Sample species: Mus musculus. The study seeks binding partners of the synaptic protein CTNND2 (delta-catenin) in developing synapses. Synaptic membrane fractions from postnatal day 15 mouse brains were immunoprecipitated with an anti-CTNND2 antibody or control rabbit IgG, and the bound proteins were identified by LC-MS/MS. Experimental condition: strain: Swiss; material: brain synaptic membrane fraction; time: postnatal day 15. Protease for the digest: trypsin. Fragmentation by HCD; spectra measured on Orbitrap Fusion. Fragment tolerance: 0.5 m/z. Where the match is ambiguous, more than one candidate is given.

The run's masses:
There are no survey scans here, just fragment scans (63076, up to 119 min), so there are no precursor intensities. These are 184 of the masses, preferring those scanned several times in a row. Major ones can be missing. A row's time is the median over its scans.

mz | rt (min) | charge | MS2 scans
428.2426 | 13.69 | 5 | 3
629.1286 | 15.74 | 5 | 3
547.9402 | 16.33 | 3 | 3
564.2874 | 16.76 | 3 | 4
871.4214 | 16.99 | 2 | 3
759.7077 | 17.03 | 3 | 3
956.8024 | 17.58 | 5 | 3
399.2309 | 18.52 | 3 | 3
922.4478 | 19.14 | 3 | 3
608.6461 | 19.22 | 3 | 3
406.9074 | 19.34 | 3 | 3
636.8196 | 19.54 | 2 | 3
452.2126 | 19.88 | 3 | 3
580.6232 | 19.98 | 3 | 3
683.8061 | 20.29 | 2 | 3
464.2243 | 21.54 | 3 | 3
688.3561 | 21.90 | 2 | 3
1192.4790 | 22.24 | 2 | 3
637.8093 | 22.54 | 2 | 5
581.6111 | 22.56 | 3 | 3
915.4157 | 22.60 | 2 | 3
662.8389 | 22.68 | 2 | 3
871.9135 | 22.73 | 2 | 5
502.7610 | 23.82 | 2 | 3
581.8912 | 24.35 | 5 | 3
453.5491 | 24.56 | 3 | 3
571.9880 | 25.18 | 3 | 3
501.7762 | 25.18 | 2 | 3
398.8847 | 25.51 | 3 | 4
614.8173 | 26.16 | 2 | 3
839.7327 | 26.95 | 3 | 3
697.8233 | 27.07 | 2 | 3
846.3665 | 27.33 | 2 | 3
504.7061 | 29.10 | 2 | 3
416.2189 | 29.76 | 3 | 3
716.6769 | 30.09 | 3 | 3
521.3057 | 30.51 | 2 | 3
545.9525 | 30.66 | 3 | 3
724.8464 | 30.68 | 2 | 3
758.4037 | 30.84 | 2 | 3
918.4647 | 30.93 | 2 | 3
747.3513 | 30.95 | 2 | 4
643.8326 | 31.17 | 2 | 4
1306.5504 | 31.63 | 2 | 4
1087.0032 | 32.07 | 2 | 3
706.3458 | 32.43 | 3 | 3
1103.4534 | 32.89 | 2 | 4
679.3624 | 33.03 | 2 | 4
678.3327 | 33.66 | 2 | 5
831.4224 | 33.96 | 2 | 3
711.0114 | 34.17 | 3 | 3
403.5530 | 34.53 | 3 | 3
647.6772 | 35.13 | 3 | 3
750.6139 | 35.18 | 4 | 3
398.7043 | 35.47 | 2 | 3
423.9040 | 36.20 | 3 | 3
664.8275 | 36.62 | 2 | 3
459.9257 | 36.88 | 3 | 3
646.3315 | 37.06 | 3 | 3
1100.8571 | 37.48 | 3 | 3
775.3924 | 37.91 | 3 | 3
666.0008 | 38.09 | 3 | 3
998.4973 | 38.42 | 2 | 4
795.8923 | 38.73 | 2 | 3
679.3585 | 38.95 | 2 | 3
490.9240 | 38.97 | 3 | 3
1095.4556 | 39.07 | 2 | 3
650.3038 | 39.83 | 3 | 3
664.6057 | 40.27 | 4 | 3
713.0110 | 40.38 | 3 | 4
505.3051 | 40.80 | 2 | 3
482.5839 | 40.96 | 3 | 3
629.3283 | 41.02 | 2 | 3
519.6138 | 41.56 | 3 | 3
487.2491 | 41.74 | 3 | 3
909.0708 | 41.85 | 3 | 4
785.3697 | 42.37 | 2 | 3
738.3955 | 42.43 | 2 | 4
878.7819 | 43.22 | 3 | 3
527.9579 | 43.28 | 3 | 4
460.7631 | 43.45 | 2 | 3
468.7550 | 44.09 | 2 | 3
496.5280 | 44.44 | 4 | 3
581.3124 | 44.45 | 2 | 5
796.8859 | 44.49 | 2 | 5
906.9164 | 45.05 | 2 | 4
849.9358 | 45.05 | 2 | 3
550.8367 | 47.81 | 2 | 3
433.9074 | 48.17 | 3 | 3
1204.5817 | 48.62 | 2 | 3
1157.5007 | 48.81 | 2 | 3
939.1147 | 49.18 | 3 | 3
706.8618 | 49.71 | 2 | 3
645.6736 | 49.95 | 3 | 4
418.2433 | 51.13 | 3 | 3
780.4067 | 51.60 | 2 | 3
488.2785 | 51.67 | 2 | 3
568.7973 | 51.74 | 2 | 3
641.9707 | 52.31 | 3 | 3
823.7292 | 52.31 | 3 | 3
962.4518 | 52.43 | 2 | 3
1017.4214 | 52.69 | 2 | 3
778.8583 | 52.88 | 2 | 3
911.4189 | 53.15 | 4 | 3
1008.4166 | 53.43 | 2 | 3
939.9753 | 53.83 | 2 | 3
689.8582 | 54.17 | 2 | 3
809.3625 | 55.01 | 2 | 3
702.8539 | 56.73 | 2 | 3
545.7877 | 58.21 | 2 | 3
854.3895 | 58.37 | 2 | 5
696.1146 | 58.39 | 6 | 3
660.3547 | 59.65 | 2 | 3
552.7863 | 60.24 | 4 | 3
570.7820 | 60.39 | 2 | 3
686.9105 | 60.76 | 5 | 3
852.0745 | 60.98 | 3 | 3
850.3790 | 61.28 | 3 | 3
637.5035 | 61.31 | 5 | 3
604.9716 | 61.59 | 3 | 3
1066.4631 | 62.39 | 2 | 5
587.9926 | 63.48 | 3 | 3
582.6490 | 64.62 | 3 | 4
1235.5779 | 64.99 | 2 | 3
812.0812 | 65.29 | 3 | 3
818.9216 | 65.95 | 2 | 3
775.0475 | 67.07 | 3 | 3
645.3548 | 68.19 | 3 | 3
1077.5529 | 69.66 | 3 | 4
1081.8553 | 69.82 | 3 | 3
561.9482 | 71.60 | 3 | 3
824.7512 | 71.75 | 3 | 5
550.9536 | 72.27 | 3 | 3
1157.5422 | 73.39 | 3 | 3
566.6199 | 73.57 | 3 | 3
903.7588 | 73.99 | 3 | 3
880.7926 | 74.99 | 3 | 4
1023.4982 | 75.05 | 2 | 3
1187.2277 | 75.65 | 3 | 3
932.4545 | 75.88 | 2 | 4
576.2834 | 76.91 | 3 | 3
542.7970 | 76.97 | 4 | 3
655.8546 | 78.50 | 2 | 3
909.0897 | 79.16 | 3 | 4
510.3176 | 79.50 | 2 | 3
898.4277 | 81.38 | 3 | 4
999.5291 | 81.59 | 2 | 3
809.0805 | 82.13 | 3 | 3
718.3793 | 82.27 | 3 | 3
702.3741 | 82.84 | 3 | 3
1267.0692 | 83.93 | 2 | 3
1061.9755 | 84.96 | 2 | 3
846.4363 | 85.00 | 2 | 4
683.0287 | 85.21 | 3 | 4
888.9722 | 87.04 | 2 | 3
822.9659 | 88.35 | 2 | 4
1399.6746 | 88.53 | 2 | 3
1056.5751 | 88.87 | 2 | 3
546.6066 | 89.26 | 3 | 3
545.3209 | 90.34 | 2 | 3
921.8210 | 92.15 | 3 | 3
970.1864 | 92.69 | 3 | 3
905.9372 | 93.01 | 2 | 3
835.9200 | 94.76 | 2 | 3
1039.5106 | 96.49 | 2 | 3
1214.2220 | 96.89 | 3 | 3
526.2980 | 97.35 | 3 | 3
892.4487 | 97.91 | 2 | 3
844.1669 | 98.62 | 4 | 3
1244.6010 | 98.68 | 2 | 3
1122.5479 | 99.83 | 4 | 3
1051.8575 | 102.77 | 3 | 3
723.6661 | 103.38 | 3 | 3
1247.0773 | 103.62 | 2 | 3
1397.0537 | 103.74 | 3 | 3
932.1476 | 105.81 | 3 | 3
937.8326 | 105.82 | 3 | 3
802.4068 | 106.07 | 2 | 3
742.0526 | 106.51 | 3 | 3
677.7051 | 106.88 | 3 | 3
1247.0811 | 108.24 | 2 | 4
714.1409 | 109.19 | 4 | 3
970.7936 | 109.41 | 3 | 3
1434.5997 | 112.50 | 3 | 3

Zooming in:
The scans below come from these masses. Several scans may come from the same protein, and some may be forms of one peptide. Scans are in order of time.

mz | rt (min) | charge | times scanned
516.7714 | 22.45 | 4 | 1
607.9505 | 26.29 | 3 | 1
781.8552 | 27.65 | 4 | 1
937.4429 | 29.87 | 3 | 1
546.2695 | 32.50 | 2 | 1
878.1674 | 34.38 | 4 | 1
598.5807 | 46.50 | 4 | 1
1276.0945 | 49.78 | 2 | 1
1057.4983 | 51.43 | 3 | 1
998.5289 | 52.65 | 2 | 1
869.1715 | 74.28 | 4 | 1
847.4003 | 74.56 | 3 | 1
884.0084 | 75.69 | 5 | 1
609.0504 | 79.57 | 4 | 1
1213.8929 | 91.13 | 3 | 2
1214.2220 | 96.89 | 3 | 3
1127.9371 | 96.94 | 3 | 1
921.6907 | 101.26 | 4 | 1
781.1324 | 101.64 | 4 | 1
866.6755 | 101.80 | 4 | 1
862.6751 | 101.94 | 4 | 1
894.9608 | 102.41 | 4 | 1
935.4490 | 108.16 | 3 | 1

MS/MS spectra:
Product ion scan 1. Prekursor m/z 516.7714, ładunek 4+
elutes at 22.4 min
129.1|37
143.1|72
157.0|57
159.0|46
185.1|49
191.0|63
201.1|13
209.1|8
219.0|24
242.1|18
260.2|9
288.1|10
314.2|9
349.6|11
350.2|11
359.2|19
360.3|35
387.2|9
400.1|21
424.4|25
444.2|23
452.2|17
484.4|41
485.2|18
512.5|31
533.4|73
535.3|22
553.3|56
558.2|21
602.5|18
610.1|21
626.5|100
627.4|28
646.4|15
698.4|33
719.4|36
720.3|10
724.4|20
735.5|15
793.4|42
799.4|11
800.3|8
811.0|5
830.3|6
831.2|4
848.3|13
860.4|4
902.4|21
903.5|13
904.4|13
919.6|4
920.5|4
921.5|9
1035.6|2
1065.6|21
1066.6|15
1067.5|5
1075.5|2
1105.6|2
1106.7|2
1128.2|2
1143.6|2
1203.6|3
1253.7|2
Peak annotations: 260.2 (y2 +IK), 444.2 (y4 +PS), 558.2 (y5 +N), 387.2 (y7^2 +SK), 860.4 (y8 +S), 359.2 (y10^3 +DV), 1203.6 (y11 +E), 424.4 (b4), 610.1 (b5 +W), 724.4 (b6 +N), 1105.6 (b9 +HED), 553.3 (b9^2), 646.4 (b11^2 +VS), 811.0 (b14^2 +SKN), 242.1 (y2-18), 129.1 (a1 or y1-18), 602.5 (y11^2 or b16^3), 512.5 (p-18^4), 159.0 (Imm-W), 1106.7 (b9 isotope)
Assignment: RGPLWNHEDVSSKNPSIK (0.99)

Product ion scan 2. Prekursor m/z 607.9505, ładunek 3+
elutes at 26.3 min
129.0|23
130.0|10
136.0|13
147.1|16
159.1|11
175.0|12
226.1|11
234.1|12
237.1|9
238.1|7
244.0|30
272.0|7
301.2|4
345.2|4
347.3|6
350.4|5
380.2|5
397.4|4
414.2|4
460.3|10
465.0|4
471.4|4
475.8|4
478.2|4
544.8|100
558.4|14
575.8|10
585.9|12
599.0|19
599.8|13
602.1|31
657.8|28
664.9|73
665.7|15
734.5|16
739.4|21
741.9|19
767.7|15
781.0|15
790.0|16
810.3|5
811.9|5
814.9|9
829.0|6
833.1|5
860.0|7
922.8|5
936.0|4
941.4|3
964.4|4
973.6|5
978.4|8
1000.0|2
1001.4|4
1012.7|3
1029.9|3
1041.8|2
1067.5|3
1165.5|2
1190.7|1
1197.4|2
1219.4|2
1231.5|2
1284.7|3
Peak annotations: 147.1 (y1 +K), 345.2 (y3 +TP), 734.5 (y6 +PEY), 544.8 (b8^2), 657.8 (b10^2 +PE), 739.4 (b11^2 +Y), 478.2 (b7-18^2), 129.0 (a1 or y1-18), 226.1 (y2-18 or b2-18), 244.0 (y2 or b2), 781.0 (b12-18^2 or y12-18^2), 790.0 (y12^2 or b12^2), 602.1 (p-18^3), 136.0 (Imm-Y), 159.1 (Imm-W)
Assignment: RSREEEWDPEYTPK (0.90)

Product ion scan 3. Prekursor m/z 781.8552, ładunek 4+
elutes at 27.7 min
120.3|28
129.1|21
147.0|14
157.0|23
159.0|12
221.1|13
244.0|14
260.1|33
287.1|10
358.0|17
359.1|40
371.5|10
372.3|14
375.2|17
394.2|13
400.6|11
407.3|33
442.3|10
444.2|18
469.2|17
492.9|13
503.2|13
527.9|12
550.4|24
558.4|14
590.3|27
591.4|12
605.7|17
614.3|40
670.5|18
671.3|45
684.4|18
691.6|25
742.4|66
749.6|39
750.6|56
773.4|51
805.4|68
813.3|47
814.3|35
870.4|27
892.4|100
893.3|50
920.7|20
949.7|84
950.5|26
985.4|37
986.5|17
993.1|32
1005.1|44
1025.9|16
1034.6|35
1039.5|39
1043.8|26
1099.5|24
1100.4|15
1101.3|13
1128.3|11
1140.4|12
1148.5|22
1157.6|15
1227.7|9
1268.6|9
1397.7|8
Peak annotations: 147.0 (y1 +K), 260.1 (y2 +I), 375.2 (y3 +D), 503.2 (y4 +Q), 590.3 (y5 +S), 805.4 (y8 +GGT), 892.4 (y9 +S), 1039.5 (y10 +F), 1140.4 (y11 +T), 1268.6 (y12 +Q), 1397.7 (y13 +E), 949.7 (y18^2), 1128.3 (y21^2 +DNQ), 1227.7 (y24^2 +AAG), 359.1 (b3 +DSR), 671.3 (b6 +PSQ), 742.4 (b7 +A), 813.3 (b8 +A), 407.3 (b8^2), 870.4 (b9 +G), 985.4 (b10 +D), 1099.5 (b11 +N), 550.4 (b11^2), 993.1 (b19^2), 1043.8 (b20^2 +T), 129.1 (y1-18), 1034.6 (b20-18^2), 614.3 (b12^2 or y17^3), 591.4 (y5 isotope), 893.3 (y9 isotope), 986.5 (b10 isotope), 1100.4 (b11 isotope)
Assignment: DSRPSQAAGDNQGDEAKEQTFSGGTSQDIK (0.99)

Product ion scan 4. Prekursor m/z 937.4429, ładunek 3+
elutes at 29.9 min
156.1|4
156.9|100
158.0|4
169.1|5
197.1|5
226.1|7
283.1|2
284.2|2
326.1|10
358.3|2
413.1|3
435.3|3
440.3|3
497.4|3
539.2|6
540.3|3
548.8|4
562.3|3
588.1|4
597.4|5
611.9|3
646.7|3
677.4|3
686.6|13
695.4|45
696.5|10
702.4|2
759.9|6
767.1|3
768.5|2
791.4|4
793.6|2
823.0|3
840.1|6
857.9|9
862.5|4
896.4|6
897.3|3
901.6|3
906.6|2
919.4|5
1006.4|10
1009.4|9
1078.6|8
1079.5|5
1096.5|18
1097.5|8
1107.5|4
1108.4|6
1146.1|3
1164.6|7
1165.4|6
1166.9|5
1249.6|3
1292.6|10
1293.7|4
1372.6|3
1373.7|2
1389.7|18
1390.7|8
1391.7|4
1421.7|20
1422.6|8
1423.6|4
Peak annotations: 562.3 (y5), 791.4 (y7 +TQ), 862.5 (y8 +A), 919.4 (y9 +G), 1006.4 (y10 +S), 1107.5 (y11 +T), 1164.6 (y12 +G), 1389.7 (y14 +PQ), 695.4 (y14^2), 857.9 (y17^2 +PVE), 440.3 (b4), 539.2 (b5 +V), 896.4 (b9), 1009.4 (b10 +I), 1096.5 (b11 +S), 548.8 (b11^2), 597.4 (b12^2 +P), 1421.7 (b14 +VE), 1372.6 (y14-17), 686.6 (y14-18^2), 1078.6 (b11-18), 702.4 (b14-18^2), 1292.6 (y13 or b13), 897.3 (b9 isotope), 1097.5 (b11 isotope), 1165.4 (y12 isotope), 1373.7 (y14-17 isotope), 1390.7 (y14 isotope), 1422.6 (b14 isotope)
Assignment: TSNHVGNGEISPVEPQGTSGATQQDTAK (0.99)

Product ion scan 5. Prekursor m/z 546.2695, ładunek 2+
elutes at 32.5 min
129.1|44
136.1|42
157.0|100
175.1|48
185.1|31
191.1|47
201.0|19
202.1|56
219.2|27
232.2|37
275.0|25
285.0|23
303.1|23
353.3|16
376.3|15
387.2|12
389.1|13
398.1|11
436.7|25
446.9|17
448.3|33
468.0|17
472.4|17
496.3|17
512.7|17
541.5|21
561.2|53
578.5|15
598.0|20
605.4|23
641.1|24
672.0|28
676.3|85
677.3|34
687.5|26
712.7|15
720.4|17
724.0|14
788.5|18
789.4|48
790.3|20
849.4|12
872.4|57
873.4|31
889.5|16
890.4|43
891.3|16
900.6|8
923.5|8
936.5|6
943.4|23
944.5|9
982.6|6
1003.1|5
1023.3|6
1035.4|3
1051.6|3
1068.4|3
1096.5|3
Peak annotations: 175.1 (y1 +R), 232.2 (y2 +G), 448.3 (y4 +TD), 561.2 (y5 +I), 676.3 (y6 +D), 789.4 (y7 +L), 890.4 (y8 +T), 202.1 (b2 +SN), 303.1 (b3 +T), 185.1 (b2-17), 398.1 (b4-18), 275.0 (a3), 677.3 (y6 isotope), 790.3 (y7 isotope), 891.3 (y8 isotope)
Assignment: SNTLDITDGR (0.99)

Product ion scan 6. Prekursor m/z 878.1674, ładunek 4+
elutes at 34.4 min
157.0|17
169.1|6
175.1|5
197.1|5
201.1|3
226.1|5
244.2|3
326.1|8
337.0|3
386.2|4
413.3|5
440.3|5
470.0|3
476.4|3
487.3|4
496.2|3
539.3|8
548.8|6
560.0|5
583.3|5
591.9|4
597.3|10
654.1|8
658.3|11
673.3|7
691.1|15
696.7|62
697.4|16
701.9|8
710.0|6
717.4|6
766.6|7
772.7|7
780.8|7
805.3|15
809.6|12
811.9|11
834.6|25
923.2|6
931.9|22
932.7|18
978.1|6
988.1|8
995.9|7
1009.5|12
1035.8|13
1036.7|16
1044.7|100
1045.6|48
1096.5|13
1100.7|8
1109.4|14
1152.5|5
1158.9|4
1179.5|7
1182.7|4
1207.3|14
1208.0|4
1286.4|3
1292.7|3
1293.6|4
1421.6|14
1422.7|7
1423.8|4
Peak annotations: 175.1 (y1 +R), 717.4 (y6), 780.8 (y14^2), 809.6 (y15^2 +G), 931.9 (y18^2 +GTS), 995.9 (y19^2 +Q), 1044.7 (y20^2 +P), 696.7 (y20^3), 1109.4 (y21^2 +E), 1207.3 (y23^2 +PV), 805.3 (y23^3), 440.3 (b4), 539.3 (b5 +V), 1009.5 (b10), 1096.5 (b11 +S), 548.8 (b11^2), 597.3 (b12^2 +P), 1292.7 (b13 +V), 1421.6 (b14 +E), 157.0 (y1-18), 1035.8 (y20-18^2 or y20-17^2), 1422.7 (b14 isotope)
Assignment: TSNHVGNGEISPVEPQGTSGATQQDTAKGDQLER as its M+1 isotope (0.90)

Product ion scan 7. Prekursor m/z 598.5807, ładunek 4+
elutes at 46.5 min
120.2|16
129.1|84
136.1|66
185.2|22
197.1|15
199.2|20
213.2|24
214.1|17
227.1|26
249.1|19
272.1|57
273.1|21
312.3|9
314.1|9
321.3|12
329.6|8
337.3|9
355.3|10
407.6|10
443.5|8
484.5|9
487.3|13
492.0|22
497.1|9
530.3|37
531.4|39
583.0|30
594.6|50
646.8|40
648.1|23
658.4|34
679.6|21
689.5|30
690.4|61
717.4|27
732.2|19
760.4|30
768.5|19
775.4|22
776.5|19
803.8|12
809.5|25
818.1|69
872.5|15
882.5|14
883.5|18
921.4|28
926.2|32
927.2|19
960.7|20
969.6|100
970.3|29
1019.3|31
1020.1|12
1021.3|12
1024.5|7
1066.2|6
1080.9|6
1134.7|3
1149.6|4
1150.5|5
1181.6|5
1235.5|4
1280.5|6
Peak annotations: -
Assignment: unidentified

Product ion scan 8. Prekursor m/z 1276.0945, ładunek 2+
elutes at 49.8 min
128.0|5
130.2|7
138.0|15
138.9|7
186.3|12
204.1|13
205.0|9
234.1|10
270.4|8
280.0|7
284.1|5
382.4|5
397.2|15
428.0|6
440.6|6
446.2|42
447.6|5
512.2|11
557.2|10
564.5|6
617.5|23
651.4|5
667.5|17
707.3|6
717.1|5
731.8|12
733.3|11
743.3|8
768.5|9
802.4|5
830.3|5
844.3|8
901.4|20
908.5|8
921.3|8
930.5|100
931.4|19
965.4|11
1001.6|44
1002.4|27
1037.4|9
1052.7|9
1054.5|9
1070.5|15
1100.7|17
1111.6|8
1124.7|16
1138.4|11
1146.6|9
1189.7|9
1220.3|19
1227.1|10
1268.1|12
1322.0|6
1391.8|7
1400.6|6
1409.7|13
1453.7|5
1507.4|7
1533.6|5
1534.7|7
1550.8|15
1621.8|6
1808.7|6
Peak annotations: 234.1 (y2 +SK), 446.2 (y4 +PD), 617.5 (y6 +GN), 930.5 (y9 +PTD), 1001.6 (y10 +A), 1100.7 (y11 +V), 397.2 (b4), 743.3 (b8), 844.3 (b9 +T), 1550.8 (b16), 1621.8 (b17 +A), 130.2 (y1-17), 280.0 (b3-18), 270.4 (a3), 1002.4 (y10 isotope)
Assignment: IPSVTSGTTSSSNTMVAPTDGNPDSK (0.90)

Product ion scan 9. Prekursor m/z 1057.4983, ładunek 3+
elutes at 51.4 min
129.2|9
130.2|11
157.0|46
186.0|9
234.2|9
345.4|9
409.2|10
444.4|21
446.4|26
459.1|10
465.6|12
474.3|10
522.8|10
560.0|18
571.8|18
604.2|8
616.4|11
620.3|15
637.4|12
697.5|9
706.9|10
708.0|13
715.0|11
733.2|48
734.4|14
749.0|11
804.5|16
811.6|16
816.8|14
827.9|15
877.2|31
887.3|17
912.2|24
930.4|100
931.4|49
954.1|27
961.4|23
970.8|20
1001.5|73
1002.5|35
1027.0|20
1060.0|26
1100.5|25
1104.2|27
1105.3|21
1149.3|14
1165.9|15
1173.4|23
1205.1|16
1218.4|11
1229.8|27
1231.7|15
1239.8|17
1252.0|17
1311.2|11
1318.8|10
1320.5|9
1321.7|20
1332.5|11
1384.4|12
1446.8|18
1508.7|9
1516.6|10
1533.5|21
Relative to scan 8, the neutral mass is about 619.30 Da heavier. Recurring here: scan 8's y2, y4, y9, y10 and y11.
Peak annotations: 234.2 (y2 +SK), 446.4 (y4 +PD), 930.4 (y9), 1001.5 (y10 +A), 1100.5 (y11 +V), 1231.7 (y12 +M), 616.4 (y12^2), 1332.5 (y13 +T), 1533.5 (y15 +SN), 620.3 (b6), 733.2 (b7 +I), 970.8 (b20^2), 129.2 (y1-18), 1516.6 (y15-17), 1446.8 (y14 or b15-17), 734.4 (b7 isotope), 931.4 (y9 isotope), 1002.5 (y10 isotope)
Assignment: ITSSCKIPSVTSGTTSSSNTMVAPTDGNPDSK (0.90)

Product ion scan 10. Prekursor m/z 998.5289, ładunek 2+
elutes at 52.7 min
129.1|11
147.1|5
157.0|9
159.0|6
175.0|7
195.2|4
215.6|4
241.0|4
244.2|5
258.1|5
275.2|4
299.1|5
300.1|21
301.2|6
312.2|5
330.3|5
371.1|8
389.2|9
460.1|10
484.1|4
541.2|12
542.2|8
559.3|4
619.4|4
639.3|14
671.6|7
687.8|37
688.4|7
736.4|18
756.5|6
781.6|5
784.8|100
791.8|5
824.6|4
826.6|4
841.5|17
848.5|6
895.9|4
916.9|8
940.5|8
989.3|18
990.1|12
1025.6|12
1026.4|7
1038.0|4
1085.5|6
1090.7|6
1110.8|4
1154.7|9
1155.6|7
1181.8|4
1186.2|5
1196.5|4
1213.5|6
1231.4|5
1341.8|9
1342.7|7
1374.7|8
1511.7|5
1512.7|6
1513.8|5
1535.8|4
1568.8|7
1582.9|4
Peak annotations: 147.1 (y1 +K), 275.2 (y2 +Q), 389.2 (y3 +N), 460.1 (y4 +A), 559.3 (y5 +V), 687.8 (y6 +Q), 841.5 (y8 +PG), 1085.5 (y10 +DE), 1213.5 (y11 +Q), 1341.8 (y12 +K), 671.6 (y12^2), 1511.7 (y14 +GL), 756.5 (y14^2), 1582.9 (y15 +A), 848.5 (y16^2 +L), 940.5 (y18^2 +AL), 300.1 (b3 +DAL), 484.1 (b5 +LA), 541.2 (b6 +G), 1025.6 (b10), 1154.7 (b11 +E), 1535.8 (b15), 129.1 (y1-18), 258.1 (y2-17), 371.1 (y3-18), 824.6 (y8-17), 1196.5 (y11-17), 159.0 (a2), 989.3 (p-18^2), 1155.6 (b11 isotope), 1342.7 (y12 isotope)
Assignment: DALLAGLKQDEPGQVANQK as its M+1 isotope (0.99)

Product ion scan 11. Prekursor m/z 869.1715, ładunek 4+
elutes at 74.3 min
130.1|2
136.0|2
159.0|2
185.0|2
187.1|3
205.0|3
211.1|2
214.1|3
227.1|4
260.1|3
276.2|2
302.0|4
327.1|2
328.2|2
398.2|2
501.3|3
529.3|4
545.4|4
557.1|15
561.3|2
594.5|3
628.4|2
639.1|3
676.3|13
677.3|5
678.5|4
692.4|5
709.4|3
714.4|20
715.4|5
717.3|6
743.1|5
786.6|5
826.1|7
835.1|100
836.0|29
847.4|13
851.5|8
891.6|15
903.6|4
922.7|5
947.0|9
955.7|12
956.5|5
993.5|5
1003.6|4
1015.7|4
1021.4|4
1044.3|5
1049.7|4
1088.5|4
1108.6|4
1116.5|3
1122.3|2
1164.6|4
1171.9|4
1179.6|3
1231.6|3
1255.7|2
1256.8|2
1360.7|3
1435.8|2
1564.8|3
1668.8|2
Peak annotations: 714.4 (y6), 851.5 (y7 +H), 993.5 (y9 +AA), 1108.6 (y10 +D), 1255.7 (y11 +F), 628.4 (y11^2), 692.4 (y12^2 +Q), 1668.8 (y15 +PST), 835.1 (y15^2), 557.1 (y15^3), 891.6 (y16^2 +I), 955.7 (y17^2 +Q), 1179.6 (y21^2), 327.1 (b3 +VRA), 398.2 (b4 +A), 529.3 (b5 +M), 676.3 (b6 +F), 1003.6 (b9 +PET), 1116.5 (b10 +L), 1231.6 (b11 +D), 1360.7 (b12 +E), 709.4 (b13^2 +G), 1564.8 (b14 +M(ox)), 903.6 (b16^2 +QI), 501.3 (a5), 677.3 (b6 isotope), 715.4 (y6 isotope)
Assignment: VRAAMFPETLDEGM(ox)QIPSTQFDAAHPTNVQR (0.99)

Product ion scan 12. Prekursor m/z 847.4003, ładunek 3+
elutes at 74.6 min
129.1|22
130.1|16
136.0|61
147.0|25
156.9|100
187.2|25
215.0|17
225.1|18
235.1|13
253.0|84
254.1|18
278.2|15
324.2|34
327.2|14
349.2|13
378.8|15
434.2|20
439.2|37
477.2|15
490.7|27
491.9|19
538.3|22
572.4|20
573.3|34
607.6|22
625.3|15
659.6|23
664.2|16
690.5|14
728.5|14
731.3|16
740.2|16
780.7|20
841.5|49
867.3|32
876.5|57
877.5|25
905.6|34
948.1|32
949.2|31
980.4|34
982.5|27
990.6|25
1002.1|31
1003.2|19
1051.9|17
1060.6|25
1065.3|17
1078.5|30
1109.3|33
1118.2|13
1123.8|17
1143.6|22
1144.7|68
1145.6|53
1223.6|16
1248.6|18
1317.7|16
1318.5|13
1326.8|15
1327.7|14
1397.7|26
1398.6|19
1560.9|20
Peak annotations: 147.0 (y1 +K), 278.2 (y2 +M), 349.2 (y3 +A), 477.2 (y4 +Q), 876.5 (y8), 1060.6 (y10 +AI), 1223.6 (y11 +Y), 1326.8 (y12 +C), 664.2 (y12^2), 1397.7 (y13 +A), 780.7 (y14^2 +Y), 1002.1 (y18^2), 1051.9 (y19^2 +V), 1109.3 (y20^2 +D), 1144.7 (y21^2 +A), 253.0 (b2 +DH), 324.2 (b3 +A), 439.2 (b4 +D), 538.3 (b5 +V), 625.3 (b6 +S), 867.3 (b8 +NQ), 434.2 (b8^2), 980.4 (b9 +L), 490.7 (b9^2), 1143.6 (b10 +Y), 572.4 (b10^2), 607.6 (b11^2 +A), 659.6 (b12^2 +C), 129.1 (y1-18), 690.5 (y13-18^2), 235.1 (b2-18), 225.1 (a2), 841.5 (p-18^3), 136.0 (Imm-Y), 877.5 (y8 isotope), 1327.7 (y12 isotope), 1398.6 (y13 isotope)
Assignment: DHADVSNQLYACYAIGKDVQAMK (0.99)

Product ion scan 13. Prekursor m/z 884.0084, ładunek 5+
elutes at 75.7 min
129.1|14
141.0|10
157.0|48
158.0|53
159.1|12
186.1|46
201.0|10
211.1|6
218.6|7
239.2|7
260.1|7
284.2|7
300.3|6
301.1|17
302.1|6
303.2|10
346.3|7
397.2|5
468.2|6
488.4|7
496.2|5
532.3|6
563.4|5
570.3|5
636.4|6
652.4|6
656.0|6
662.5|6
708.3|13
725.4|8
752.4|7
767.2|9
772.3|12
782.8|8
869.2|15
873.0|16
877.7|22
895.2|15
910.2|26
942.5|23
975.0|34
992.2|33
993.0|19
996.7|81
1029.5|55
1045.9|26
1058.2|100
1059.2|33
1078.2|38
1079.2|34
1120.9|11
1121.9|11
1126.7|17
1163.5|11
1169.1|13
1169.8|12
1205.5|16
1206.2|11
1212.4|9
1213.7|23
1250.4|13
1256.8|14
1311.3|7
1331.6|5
Peak annotations: -
Assignment: unknown

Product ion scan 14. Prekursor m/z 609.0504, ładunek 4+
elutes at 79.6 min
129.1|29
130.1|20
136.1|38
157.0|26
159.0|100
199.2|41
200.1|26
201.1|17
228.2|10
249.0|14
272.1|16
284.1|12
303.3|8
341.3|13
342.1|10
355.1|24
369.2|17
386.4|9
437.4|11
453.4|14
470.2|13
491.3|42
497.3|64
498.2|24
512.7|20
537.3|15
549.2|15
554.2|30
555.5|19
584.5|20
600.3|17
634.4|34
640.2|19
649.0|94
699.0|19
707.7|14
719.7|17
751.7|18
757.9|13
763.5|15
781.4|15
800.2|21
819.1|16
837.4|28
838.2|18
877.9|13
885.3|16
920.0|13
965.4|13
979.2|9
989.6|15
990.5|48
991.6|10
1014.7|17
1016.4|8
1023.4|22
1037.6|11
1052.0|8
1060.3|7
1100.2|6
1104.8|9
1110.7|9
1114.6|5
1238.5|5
Peak annotations: 303.3 (y2 +RK), 497.3 (y4 +PP), 634.4 (y5 +H), 781.4 (y6 +F), 491.3 (y8^2 +SL), 1110.7 (y9 +E), 649.0 (y10^2 +W), 990.5 (y16^2), 554.2 (b5), 837.4 (b8 +PGE), 1023.4 (b9 +W), 129.1 (y1-18), 159.0 (Imm-W), 498.2 (y4 isotope)
Assignment: AHEDTPGEWIWESLFHPPRK as its M+1 isotope (0.98)

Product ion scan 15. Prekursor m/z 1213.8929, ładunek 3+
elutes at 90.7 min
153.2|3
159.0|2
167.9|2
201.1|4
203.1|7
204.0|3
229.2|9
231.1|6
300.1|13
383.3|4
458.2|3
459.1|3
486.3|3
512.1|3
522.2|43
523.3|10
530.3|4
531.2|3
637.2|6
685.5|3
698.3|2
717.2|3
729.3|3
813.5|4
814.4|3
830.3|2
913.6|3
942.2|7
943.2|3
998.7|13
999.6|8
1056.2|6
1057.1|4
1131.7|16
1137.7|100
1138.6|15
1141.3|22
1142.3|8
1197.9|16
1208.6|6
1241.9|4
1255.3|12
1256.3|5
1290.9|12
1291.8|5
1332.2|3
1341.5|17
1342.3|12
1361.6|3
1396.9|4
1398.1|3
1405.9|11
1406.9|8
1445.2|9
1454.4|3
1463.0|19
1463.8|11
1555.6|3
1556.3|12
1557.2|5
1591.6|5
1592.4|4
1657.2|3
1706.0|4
Peak annotations: 522.2 (y4), 637.2 (y5 +D), 685.5 (y11^2), 913.6 (y16^2), 1056.2 (y19^2 +DIG), 1141.3 (y21^2 +GL), 1197.9 (y22^2 +L), 1255.3 (y23^2 +D), 1290.9 (y24^2 +A), 1405.9 (y26^2 +ET), 1463.0 (y27^2 +N), 1555.6 (y28^2 +W), 1591.6 (y29^2 +A), 1137.7 (y31^3 +PM), 231.1 (b2 +TE), 530.3 (b5 +PMA), 830.3 (b7 +WN), 1445.2 (b27^2), 1332.2 (y25-18^2), 512.1 (b5-18), 698.3 (b6-18), 203.1 (a2), 300.1 (a3), 998.7 (y18^2 or b19-18^2), 1341.5 (y25^2 or b12-18), 159.0 (Imm-W), 523.3 (y4 isotope)
Assignment: TEPMAWNETADLGLDIGAQGEALGYRQDDPSYR (0.99)

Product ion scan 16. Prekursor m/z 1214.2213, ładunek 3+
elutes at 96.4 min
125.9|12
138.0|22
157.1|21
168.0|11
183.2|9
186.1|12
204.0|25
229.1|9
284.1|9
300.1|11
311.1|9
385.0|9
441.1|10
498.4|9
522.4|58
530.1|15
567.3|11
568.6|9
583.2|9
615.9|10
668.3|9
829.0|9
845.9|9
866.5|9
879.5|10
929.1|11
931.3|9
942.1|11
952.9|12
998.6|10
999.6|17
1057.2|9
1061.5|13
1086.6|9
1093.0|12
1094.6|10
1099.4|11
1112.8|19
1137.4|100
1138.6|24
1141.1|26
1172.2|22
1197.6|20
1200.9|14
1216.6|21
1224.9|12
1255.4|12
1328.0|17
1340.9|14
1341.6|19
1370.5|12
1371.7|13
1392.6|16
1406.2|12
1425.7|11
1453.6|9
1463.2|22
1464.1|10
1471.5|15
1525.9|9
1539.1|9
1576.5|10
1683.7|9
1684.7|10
Peak annotations: 522.4 (y4), 942.1 (y17^2), 998.6 (y18^2 +I), 1112.8 (y20^2 +LD), 1141.1 (y21^2 +G), 1197.6 (y22^2 +L), 1255.4 (y23^2 +D), 1341.6 (y25^2 +TA), 1463.2 (y27^2 +N(deam)E), 1137.4 (y31^3), 1061.5 (b9), 157.1 (y1-18), 300.1 (a3), 441.1 (b4-18 or y7^2)
Assignment: TEPMAWN(deam)ETADLGLDIGAQGEALGYRQDDPSYR (0.45) or TEPMAWNETADLGLDIGAQGEALGYRQ(deam)DDPSYR (0.15) or TEPMAWNETADLGLDIGAQ(deam)GEALGYRQDDPSYR (0.10) or none of these (0.30)

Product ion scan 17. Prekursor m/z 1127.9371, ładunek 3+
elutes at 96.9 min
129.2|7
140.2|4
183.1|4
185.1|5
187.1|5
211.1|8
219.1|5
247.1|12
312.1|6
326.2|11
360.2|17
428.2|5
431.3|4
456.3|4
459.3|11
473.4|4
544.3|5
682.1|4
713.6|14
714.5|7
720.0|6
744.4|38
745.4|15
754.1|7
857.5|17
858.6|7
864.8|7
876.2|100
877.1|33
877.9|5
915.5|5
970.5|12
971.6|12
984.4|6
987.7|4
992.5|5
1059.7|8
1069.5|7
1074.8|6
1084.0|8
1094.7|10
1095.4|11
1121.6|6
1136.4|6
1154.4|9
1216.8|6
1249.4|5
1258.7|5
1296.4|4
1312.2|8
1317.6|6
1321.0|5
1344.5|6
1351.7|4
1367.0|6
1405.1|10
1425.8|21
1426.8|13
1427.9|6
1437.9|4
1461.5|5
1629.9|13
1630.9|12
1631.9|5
Peak annotations: 744.4 (y7), 857.5 (y8 +L), 970.5 (y9 +I), 1425.8 (y14), 713.6 (y14^2), 876.2 (y17^2 +PPM), 1405.1 (y27^2), 1461.5 (y28^2 +I), 247.1 (b2 +VF), 360.2 (b3 +L), 459.3 (b4 +V), 1629.9 (b15), 1074.8 (y21-18^2), 219.1 (a2), 431.3 (a4), 745.4 (y7 isotope), 858.6 (y8 isotope), 1426.8 (y14 isotope), 1630.9 (b15 isotope)
Assignment: VFLVIADSLQQKDGDPPMPTTGVILPSGNTLR as its M+2 isotope (0.85) or none of these (0.15)

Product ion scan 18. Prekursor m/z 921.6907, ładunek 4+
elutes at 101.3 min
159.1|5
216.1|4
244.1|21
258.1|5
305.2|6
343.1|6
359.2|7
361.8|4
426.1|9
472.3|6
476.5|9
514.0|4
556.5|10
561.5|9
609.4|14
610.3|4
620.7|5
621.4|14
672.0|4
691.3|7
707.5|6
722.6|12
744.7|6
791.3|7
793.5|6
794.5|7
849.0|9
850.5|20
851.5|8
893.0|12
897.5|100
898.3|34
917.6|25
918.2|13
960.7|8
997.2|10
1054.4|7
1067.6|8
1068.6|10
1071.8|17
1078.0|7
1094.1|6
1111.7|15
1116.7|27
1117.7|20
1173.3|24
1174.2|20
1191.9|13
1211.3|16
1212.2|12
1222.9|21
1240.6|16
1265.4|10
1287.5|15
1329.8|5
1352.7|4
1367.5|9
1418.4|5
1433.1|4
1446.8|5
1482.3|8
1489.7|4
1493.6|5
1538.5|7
Peak annotations: 359.2 (y3 +LAR), 472.3 (y4 +I), 609.4 (y5 +H), 305.2 (y5^2), 722.6 (y6 +L), 361.8 (y6^2), 793.5 (y7 +A), 850.5 (y8 +G), 426.1 (y8^2), 476.5 (y9^2 +T), 1111.7 (y11 +GC), 556.5 (y11^2), 1240.6 (y12 +E), 620.7 (y12^2), 791.3 (y15^2 +EIV), 1191.9 (y22^2), 1265.4 (y23^2 +F), 1116.7 (b19^2), 1222.9 (b21^2 +IV), 1287.5 (b22^2 +E), 1367.5 (b24^2 +GC), 1071.8 (b29^3), 1068.6 (y20-18^2), 1067.6 (b19-98^2), 1433.1 (b27-98^2), 1173.3 (b20^2 or b21-98^2), 897.5 (p-98^4), 917.6 (p-18^4), 610.3 (y5 isotope), 851.5 (y8 isotope)
Assignment: RTS(ph)MGGTQQQFVEGVRMEEIVEGCTGALHILAR (0.30) or RTSMGGT(ph)QQQFVEGVRMEEIVEGCTGALHILAR (0.30) or RT(ph)SMGGTQQQFVEGVRMEEIVEGCTGALHILAR (0.05) or none of these (0.35)

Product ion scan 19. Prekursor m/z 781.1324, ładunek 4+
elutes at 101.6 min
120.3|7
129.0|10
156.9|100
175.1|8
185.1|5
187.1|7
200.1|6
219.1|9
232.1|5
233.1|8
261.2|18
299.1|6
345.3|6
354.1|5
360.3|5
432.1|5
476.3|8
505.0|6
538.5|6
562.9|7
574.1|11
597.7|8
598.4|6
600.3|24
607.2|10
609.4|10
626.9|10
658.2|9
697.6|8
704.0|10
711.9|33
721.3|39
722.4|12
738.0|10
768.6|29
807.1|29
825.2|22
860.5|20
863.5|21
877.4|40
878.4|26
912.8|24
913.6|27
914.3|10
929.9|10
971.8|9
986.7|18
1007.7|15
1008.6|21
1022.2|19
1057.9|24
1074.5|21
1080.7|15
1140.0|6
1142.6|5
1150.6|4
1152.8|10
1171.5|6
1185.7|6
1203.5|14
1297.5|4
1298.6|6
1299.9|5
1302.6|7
Peak annotations: 175.1 (y1 +R), 476.3 (y4 +ETA), 607.2 (y5 +M), 721.3 (y6 +N), 877.4 (y8 +GV), 1008.6 (y9 +M), 505.0 (y9^2), 1150.6 (y11 +AA), 1297.5 (y12 +F), 807.1 (b14^2), 538.5 (b14^3), 863.5 (b15^2 +I), 986.7 (b17^2 +VF), 658.2 (b17^3), 1057.9 (b19^2 +AA), 156.9 (y1-18), 1142.6 (b21-18^2), 1022.2 (b18^2 or b9), 120.3 (Imm-F), 722.4 (y6 isotope), 878.4 (y8 isotope)
Assignment: KSKDVVDYSEENFAIVFAAMGVNMETAR (0.90)

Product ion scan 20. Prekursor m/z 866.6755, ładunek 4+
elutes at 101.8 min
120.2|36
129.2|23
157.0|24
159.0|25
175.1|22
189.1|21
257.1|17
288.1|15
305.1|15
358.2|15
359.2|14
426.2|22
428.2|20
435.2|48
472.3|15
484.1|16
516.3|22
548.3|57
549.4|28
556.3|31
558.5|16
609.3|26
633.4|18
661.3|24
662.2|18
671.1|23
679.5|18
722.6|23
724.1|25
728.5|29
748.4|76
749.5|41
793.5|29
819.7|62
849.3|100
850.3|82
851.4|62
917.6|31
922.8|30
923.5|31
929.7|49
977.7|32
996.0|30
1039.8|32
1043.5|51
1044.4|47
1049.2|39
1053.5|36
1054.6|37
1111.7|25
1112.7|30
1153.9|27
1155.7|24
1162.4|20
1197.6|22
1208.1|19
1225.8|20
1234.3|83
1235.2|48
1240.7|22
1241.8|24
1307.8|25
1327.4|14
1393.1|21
Peak annotations: 175.1 (y1 +R), 472.3 (y4 +ILA), 609.3 (y5 +H), 722.6 (y6 +L), 793.5 (y7 +A), 1054.6 (y10 +CTG), 1111.7 (y11 +G), 556.3 (y11^2), 1240.7 (y12 +E), 1049.2 (y19^2), 1393.1 (y25^2), 1043.5 (y29^3), 189.1 (b2 +TS), 679.5 (b7), 1112.7 (b20^2), 1307.8 (b24^2), 1327.4 (b25-18^2 or b25-17^2), 120.2 (Imm-F)
Assignment: TSM(ox)GGTQQQFVEGVRMEEIVEGCTGALHILAR (0.85) or TSMGGTQQQFVEGVRM(ox)EEIVEGCTGALHILAR (0.05)

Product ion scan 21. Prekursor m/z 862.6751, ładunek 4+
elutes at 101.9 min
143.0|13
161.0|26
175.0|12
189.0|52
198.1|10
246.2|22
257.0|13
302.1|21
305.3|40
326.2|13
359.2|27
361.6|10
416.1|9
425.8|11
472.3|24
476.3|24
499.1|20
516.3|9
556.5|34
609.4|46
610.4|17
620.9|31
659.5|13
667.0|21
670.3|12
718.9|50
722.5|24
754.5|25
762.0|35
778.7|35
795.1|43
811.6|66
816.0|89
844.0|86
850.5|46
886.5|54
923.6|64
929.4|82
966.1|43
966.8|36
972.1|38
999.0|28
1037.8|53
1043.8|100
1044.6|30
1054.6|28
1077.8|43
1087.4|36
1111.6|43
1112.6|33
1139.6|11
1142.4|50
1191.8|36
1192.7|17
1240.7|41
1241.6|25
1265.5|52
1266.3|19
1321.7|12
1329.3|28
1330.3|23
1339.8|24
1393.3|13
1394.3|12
Compared with scan 20, the neutral mass is about 16.00 Da lighter. Shared peaks include scan 20's y5, y6, y10, y11, y11^2, y12, y25^2 and y29^3.
Peak annotations: 175.0 (y1 +R), 246.2 (y2 +A), 359.2 (y3 +L), 472.3 (y4 +I), 609.4 (y5 +H), 305.3 (y5^2), 722.5 (y6 +L), 850.5 (y8 +GA), 425.8 (y8^2), 476.3 (y9^2 +T), 1054.6 (y10 +C), 1111.6 (y11 +G), 556.5 (y11^2), 1240.7 (y12 +E), 620.9 (y12^2), 1339.8 (y13 +V), 670.3 (y13^2), 667.0 (y18^3), 1077.8 (y20^2 +GV), 718.9 (y20^3), 1142.4 (y21^2 +E), 762.0 (y21^3), 1191.8 (y22^2 +V), 1265.5 (y23^2 +F), 844.0 (y23^3), 1329.3 (y24^2 +Q), 886.5 (y24^3), 1393.3 (y25^2 +Q), 929.4 (y25^3), 972.1 (y26^3 +Q), 1043.8 (y29^3 +GGT), 1087.4 (y30^3 +M), 189.0 (b2 +TS), 1321.7 (y13-18), 302.1 (b3-18), 416.1 (b5-18), 161.0 (a2), 610.4 (y5 isotope), 1112.6 (y11 isotope), 1241.6 (y12 isotope)
Assignment: TSMGGTQQQFVEGVRMEEIVEGCTGALHILAR (0.99)

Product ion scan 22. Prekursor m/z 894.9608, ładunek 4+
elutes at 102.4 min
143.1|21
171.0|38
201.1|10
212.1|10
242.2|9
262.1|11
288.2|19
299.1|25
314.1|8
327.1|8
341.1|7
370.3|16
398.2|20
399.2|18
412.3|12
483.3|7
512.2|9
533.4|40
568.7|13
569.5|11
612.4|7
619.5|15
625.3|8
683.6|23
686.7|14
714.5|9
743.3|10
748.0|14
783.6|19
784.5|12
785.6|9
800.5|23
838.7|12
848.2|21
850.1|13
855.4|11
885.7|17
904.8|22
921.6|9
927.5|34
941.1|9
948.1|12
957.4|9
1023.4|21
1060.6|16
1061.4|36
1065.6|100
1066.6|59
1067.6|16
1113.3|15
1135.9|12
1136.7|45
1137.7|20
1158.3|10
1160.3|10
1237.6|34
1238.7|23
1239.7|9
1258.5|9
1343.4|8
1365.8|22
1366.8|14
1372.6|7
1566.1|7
Peak annotations: 262.1 (y2 +SR), 399.2 (y3 +H), 512.2 (y4 +L), 625.3 (y5 +L), 855.4 (y7 +TE), 1065.6 (y9 +PL), 533.4 (y9^2), 1136.7 (y10 +A), 568.7 (y10^2), 1237.6 (y11 +T), 619.5 (y11^2), 1365.8 (y13 +GA), 683.6 (y13^2), 748.0 (y14^2 +E), 783.6 (y15^2 +A), 848.2 (y16^2 +E), 904.8 (y17^2 +I), 1060.6 (y30^3), 1160.3 (y34^3), 171.0 (b2 +VA), 242.2 (b3 +A), 299.1 (b4 +G), 398.2 (b5 +V), 743.3 (b8 +LCE), 927.5 (b10 +LA), 714.5 (b14^2), 850.1 (b17^2 +AAE), 885.7 (b18^2 +A), 143.1 (a2), 483.3 (a6), 1066.6 (y9 isotope), 1137.7 (y10 isotope), 1238.7 (y11 isotope), 1366.8 (y13 isotope)
Assignment: VAAGVLCELAQDKEAAEAIEAEGATAPLTELLHSR (0.99)

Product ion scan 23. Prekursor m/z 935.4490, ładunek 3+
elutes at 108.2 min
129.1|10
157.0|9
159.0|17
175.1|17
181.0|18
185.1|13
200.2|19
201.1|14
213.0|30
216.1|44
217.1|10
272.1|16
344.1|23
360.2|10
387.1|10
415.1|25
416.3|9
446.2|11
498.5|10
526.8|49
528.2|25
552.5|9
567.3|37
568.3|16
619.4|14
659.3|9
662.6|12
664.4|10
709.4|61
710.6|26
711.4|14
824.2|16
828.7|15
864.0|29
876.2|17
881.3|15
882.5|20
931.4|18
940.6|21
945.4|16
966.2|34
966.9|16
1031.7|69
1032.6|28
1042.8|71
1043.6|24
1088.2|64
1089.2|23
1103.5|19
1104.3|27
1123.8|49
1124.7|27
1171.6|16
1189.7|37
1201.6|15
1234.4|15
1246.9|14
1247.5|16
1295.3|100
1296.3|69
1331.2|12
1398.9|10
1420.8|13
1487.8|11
Peak annotations: 175.1 (y1 +R), 498.5 (y4 +PLI), 709.4 (y6 +PN), 1171.6 (y10), 1398.9 (y12 +VK), 824.2 (y14^2 +TF), 881.3 (y15^2 +N), 966.2 (y17^2 +AV), 1031.7 (y18^2 +M), 1088.2 (y19^2 +I), 1123.8 (y20^2 +A), 1246.9 (y22^2 +DM), 1295.3 (y23^2 +P), 864.0 (y23^3), 216.1 (b2 +SQ), 945.4 (b9)
Assignment: SQPDMAIMAVNTFVKDCEDPNPLIR (0.99)

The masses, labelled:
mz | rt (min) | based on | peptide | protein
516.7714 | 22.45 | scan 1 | RGPLWNHEDVSSKNPSIK | Fryl
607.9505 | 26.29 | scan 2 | RSREEEWDPEYTPK | Thrap3
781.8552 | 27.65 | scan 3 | DSRPSQAAGDNQGDEAKEQTFSGGTSQDIK | Thrap3
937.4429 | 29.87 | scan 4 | TSNHVGNGEISPVEPQGTSGATQQDTAK | Arid2
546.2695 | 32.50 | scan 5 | SNTLDITDGR | Fryl
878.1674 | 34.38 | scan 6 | TSNHVGNGEISPVEPQGTSGATQQDTAKGDQLER as its M+1 isotope | Arid2
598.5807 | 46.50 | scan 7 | no label | -
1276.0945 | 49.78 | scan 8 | IPSVTSGTTSSSNTMVAPTDGNPDSK | Fryl
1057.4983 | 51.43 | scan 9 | ITSSCKIPSVTSGTTSSSNTMVAPTDGNPDSK | Fryl
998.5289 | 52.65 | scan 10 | DALLAGLKQDEPGQVANQK as its M+1 isotope | Arid2
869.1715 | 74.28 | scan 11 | VRAAMFPETLDEGM(ox)QIPSTQFDAAHPTNVQR | Ctnnb1
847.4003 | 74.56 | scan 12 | DHADVSNQLYACYAIGKDVQAMK | Atp6v1b2
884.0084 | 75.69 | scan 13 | no label | -
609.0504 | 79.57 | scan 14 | AHEDTPGEWIWESLFHPPRK as its M+1 isotope | Arid2
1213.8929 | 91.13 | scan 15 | TEPMAWNETADLGLDIGAQGEALGYRQDDPSYR | Ctnnb1
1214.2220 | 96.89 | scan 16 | TEPMAWN(deam)ETADLGLDIGAQGEALGYRQDDPSYR (only a guess) | Ctnnb1, if the peptide is right
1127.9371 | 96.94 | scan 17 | VFLVIADSLQQKDGDPPMPTTGVILPSGNTLR as its M+2 isotope | Fryl
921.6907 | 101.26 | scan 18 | RTS(ph)MGGTQQQFVEGVRMEEIVEGCTGALHILAR (only a guess) | Ctnnb1, if the peptide is right
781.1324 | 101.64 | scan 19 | KSKDVVDYSEENFAIVFAAMGVNMETAR | Atp6v1b2
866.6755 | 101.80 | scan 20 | TSM(ox)GGTQQQFVEGVRMEEIVEGCTGALHILAR (site uncertain) | Ctnnb1
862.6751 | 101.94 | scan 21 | TSMGGTQQQFVEGVRMEEIVEGCTGALHILAR | Ctnnb1
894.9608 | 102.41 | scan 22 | VAAGVLCELAQDKEAAEAIEAEGATAPLTELLHSR | Ctnnb1
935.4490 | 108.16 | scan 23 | SQPDMAIMAVNTFVKDCEDPNPLIR | Ap1b1

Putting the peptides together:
- Scans 1, 5, 8, 9 and 17: 5 peptides of FRY like transcription coactivator (Fryl, F8VQ05). These scans cover residues 453-484, 1468-1499, 1763-1780 and 1958-1967 of its 3007 residues.
- Scans 2 and 3: 2 peptides of Thyroid hormone receptor-associated protein 3 (Thrap3, Q569Z6). These scans cover residues 186-215 and 859-872 of its 951 residues.
- Scans 4, 6, 10 and 14: 4 peptides of AT-rich interactive domain-containing protein 2 (Arid2, E9Q7E2). These scans cover residues 256-275, 1375-1408 and 1688-1706 of its 1828 residues.
- Scans 11, 15, 20, 21 and 22: 4 peptides of Catenin beta-1 (Ctnnb1, Q02248). These scans cover residues 94-124, 551-582, 613-647 and 685-717 of its 781 residues. Scans 16 and 18 may belong here too.
- Scans 12 and 19: 2 peptides of V-type proton ATPase subunit B, brain isoform (Atp6v1b2, P62814). These scans cover residues 215-242 and 414-436 of its 511 residues.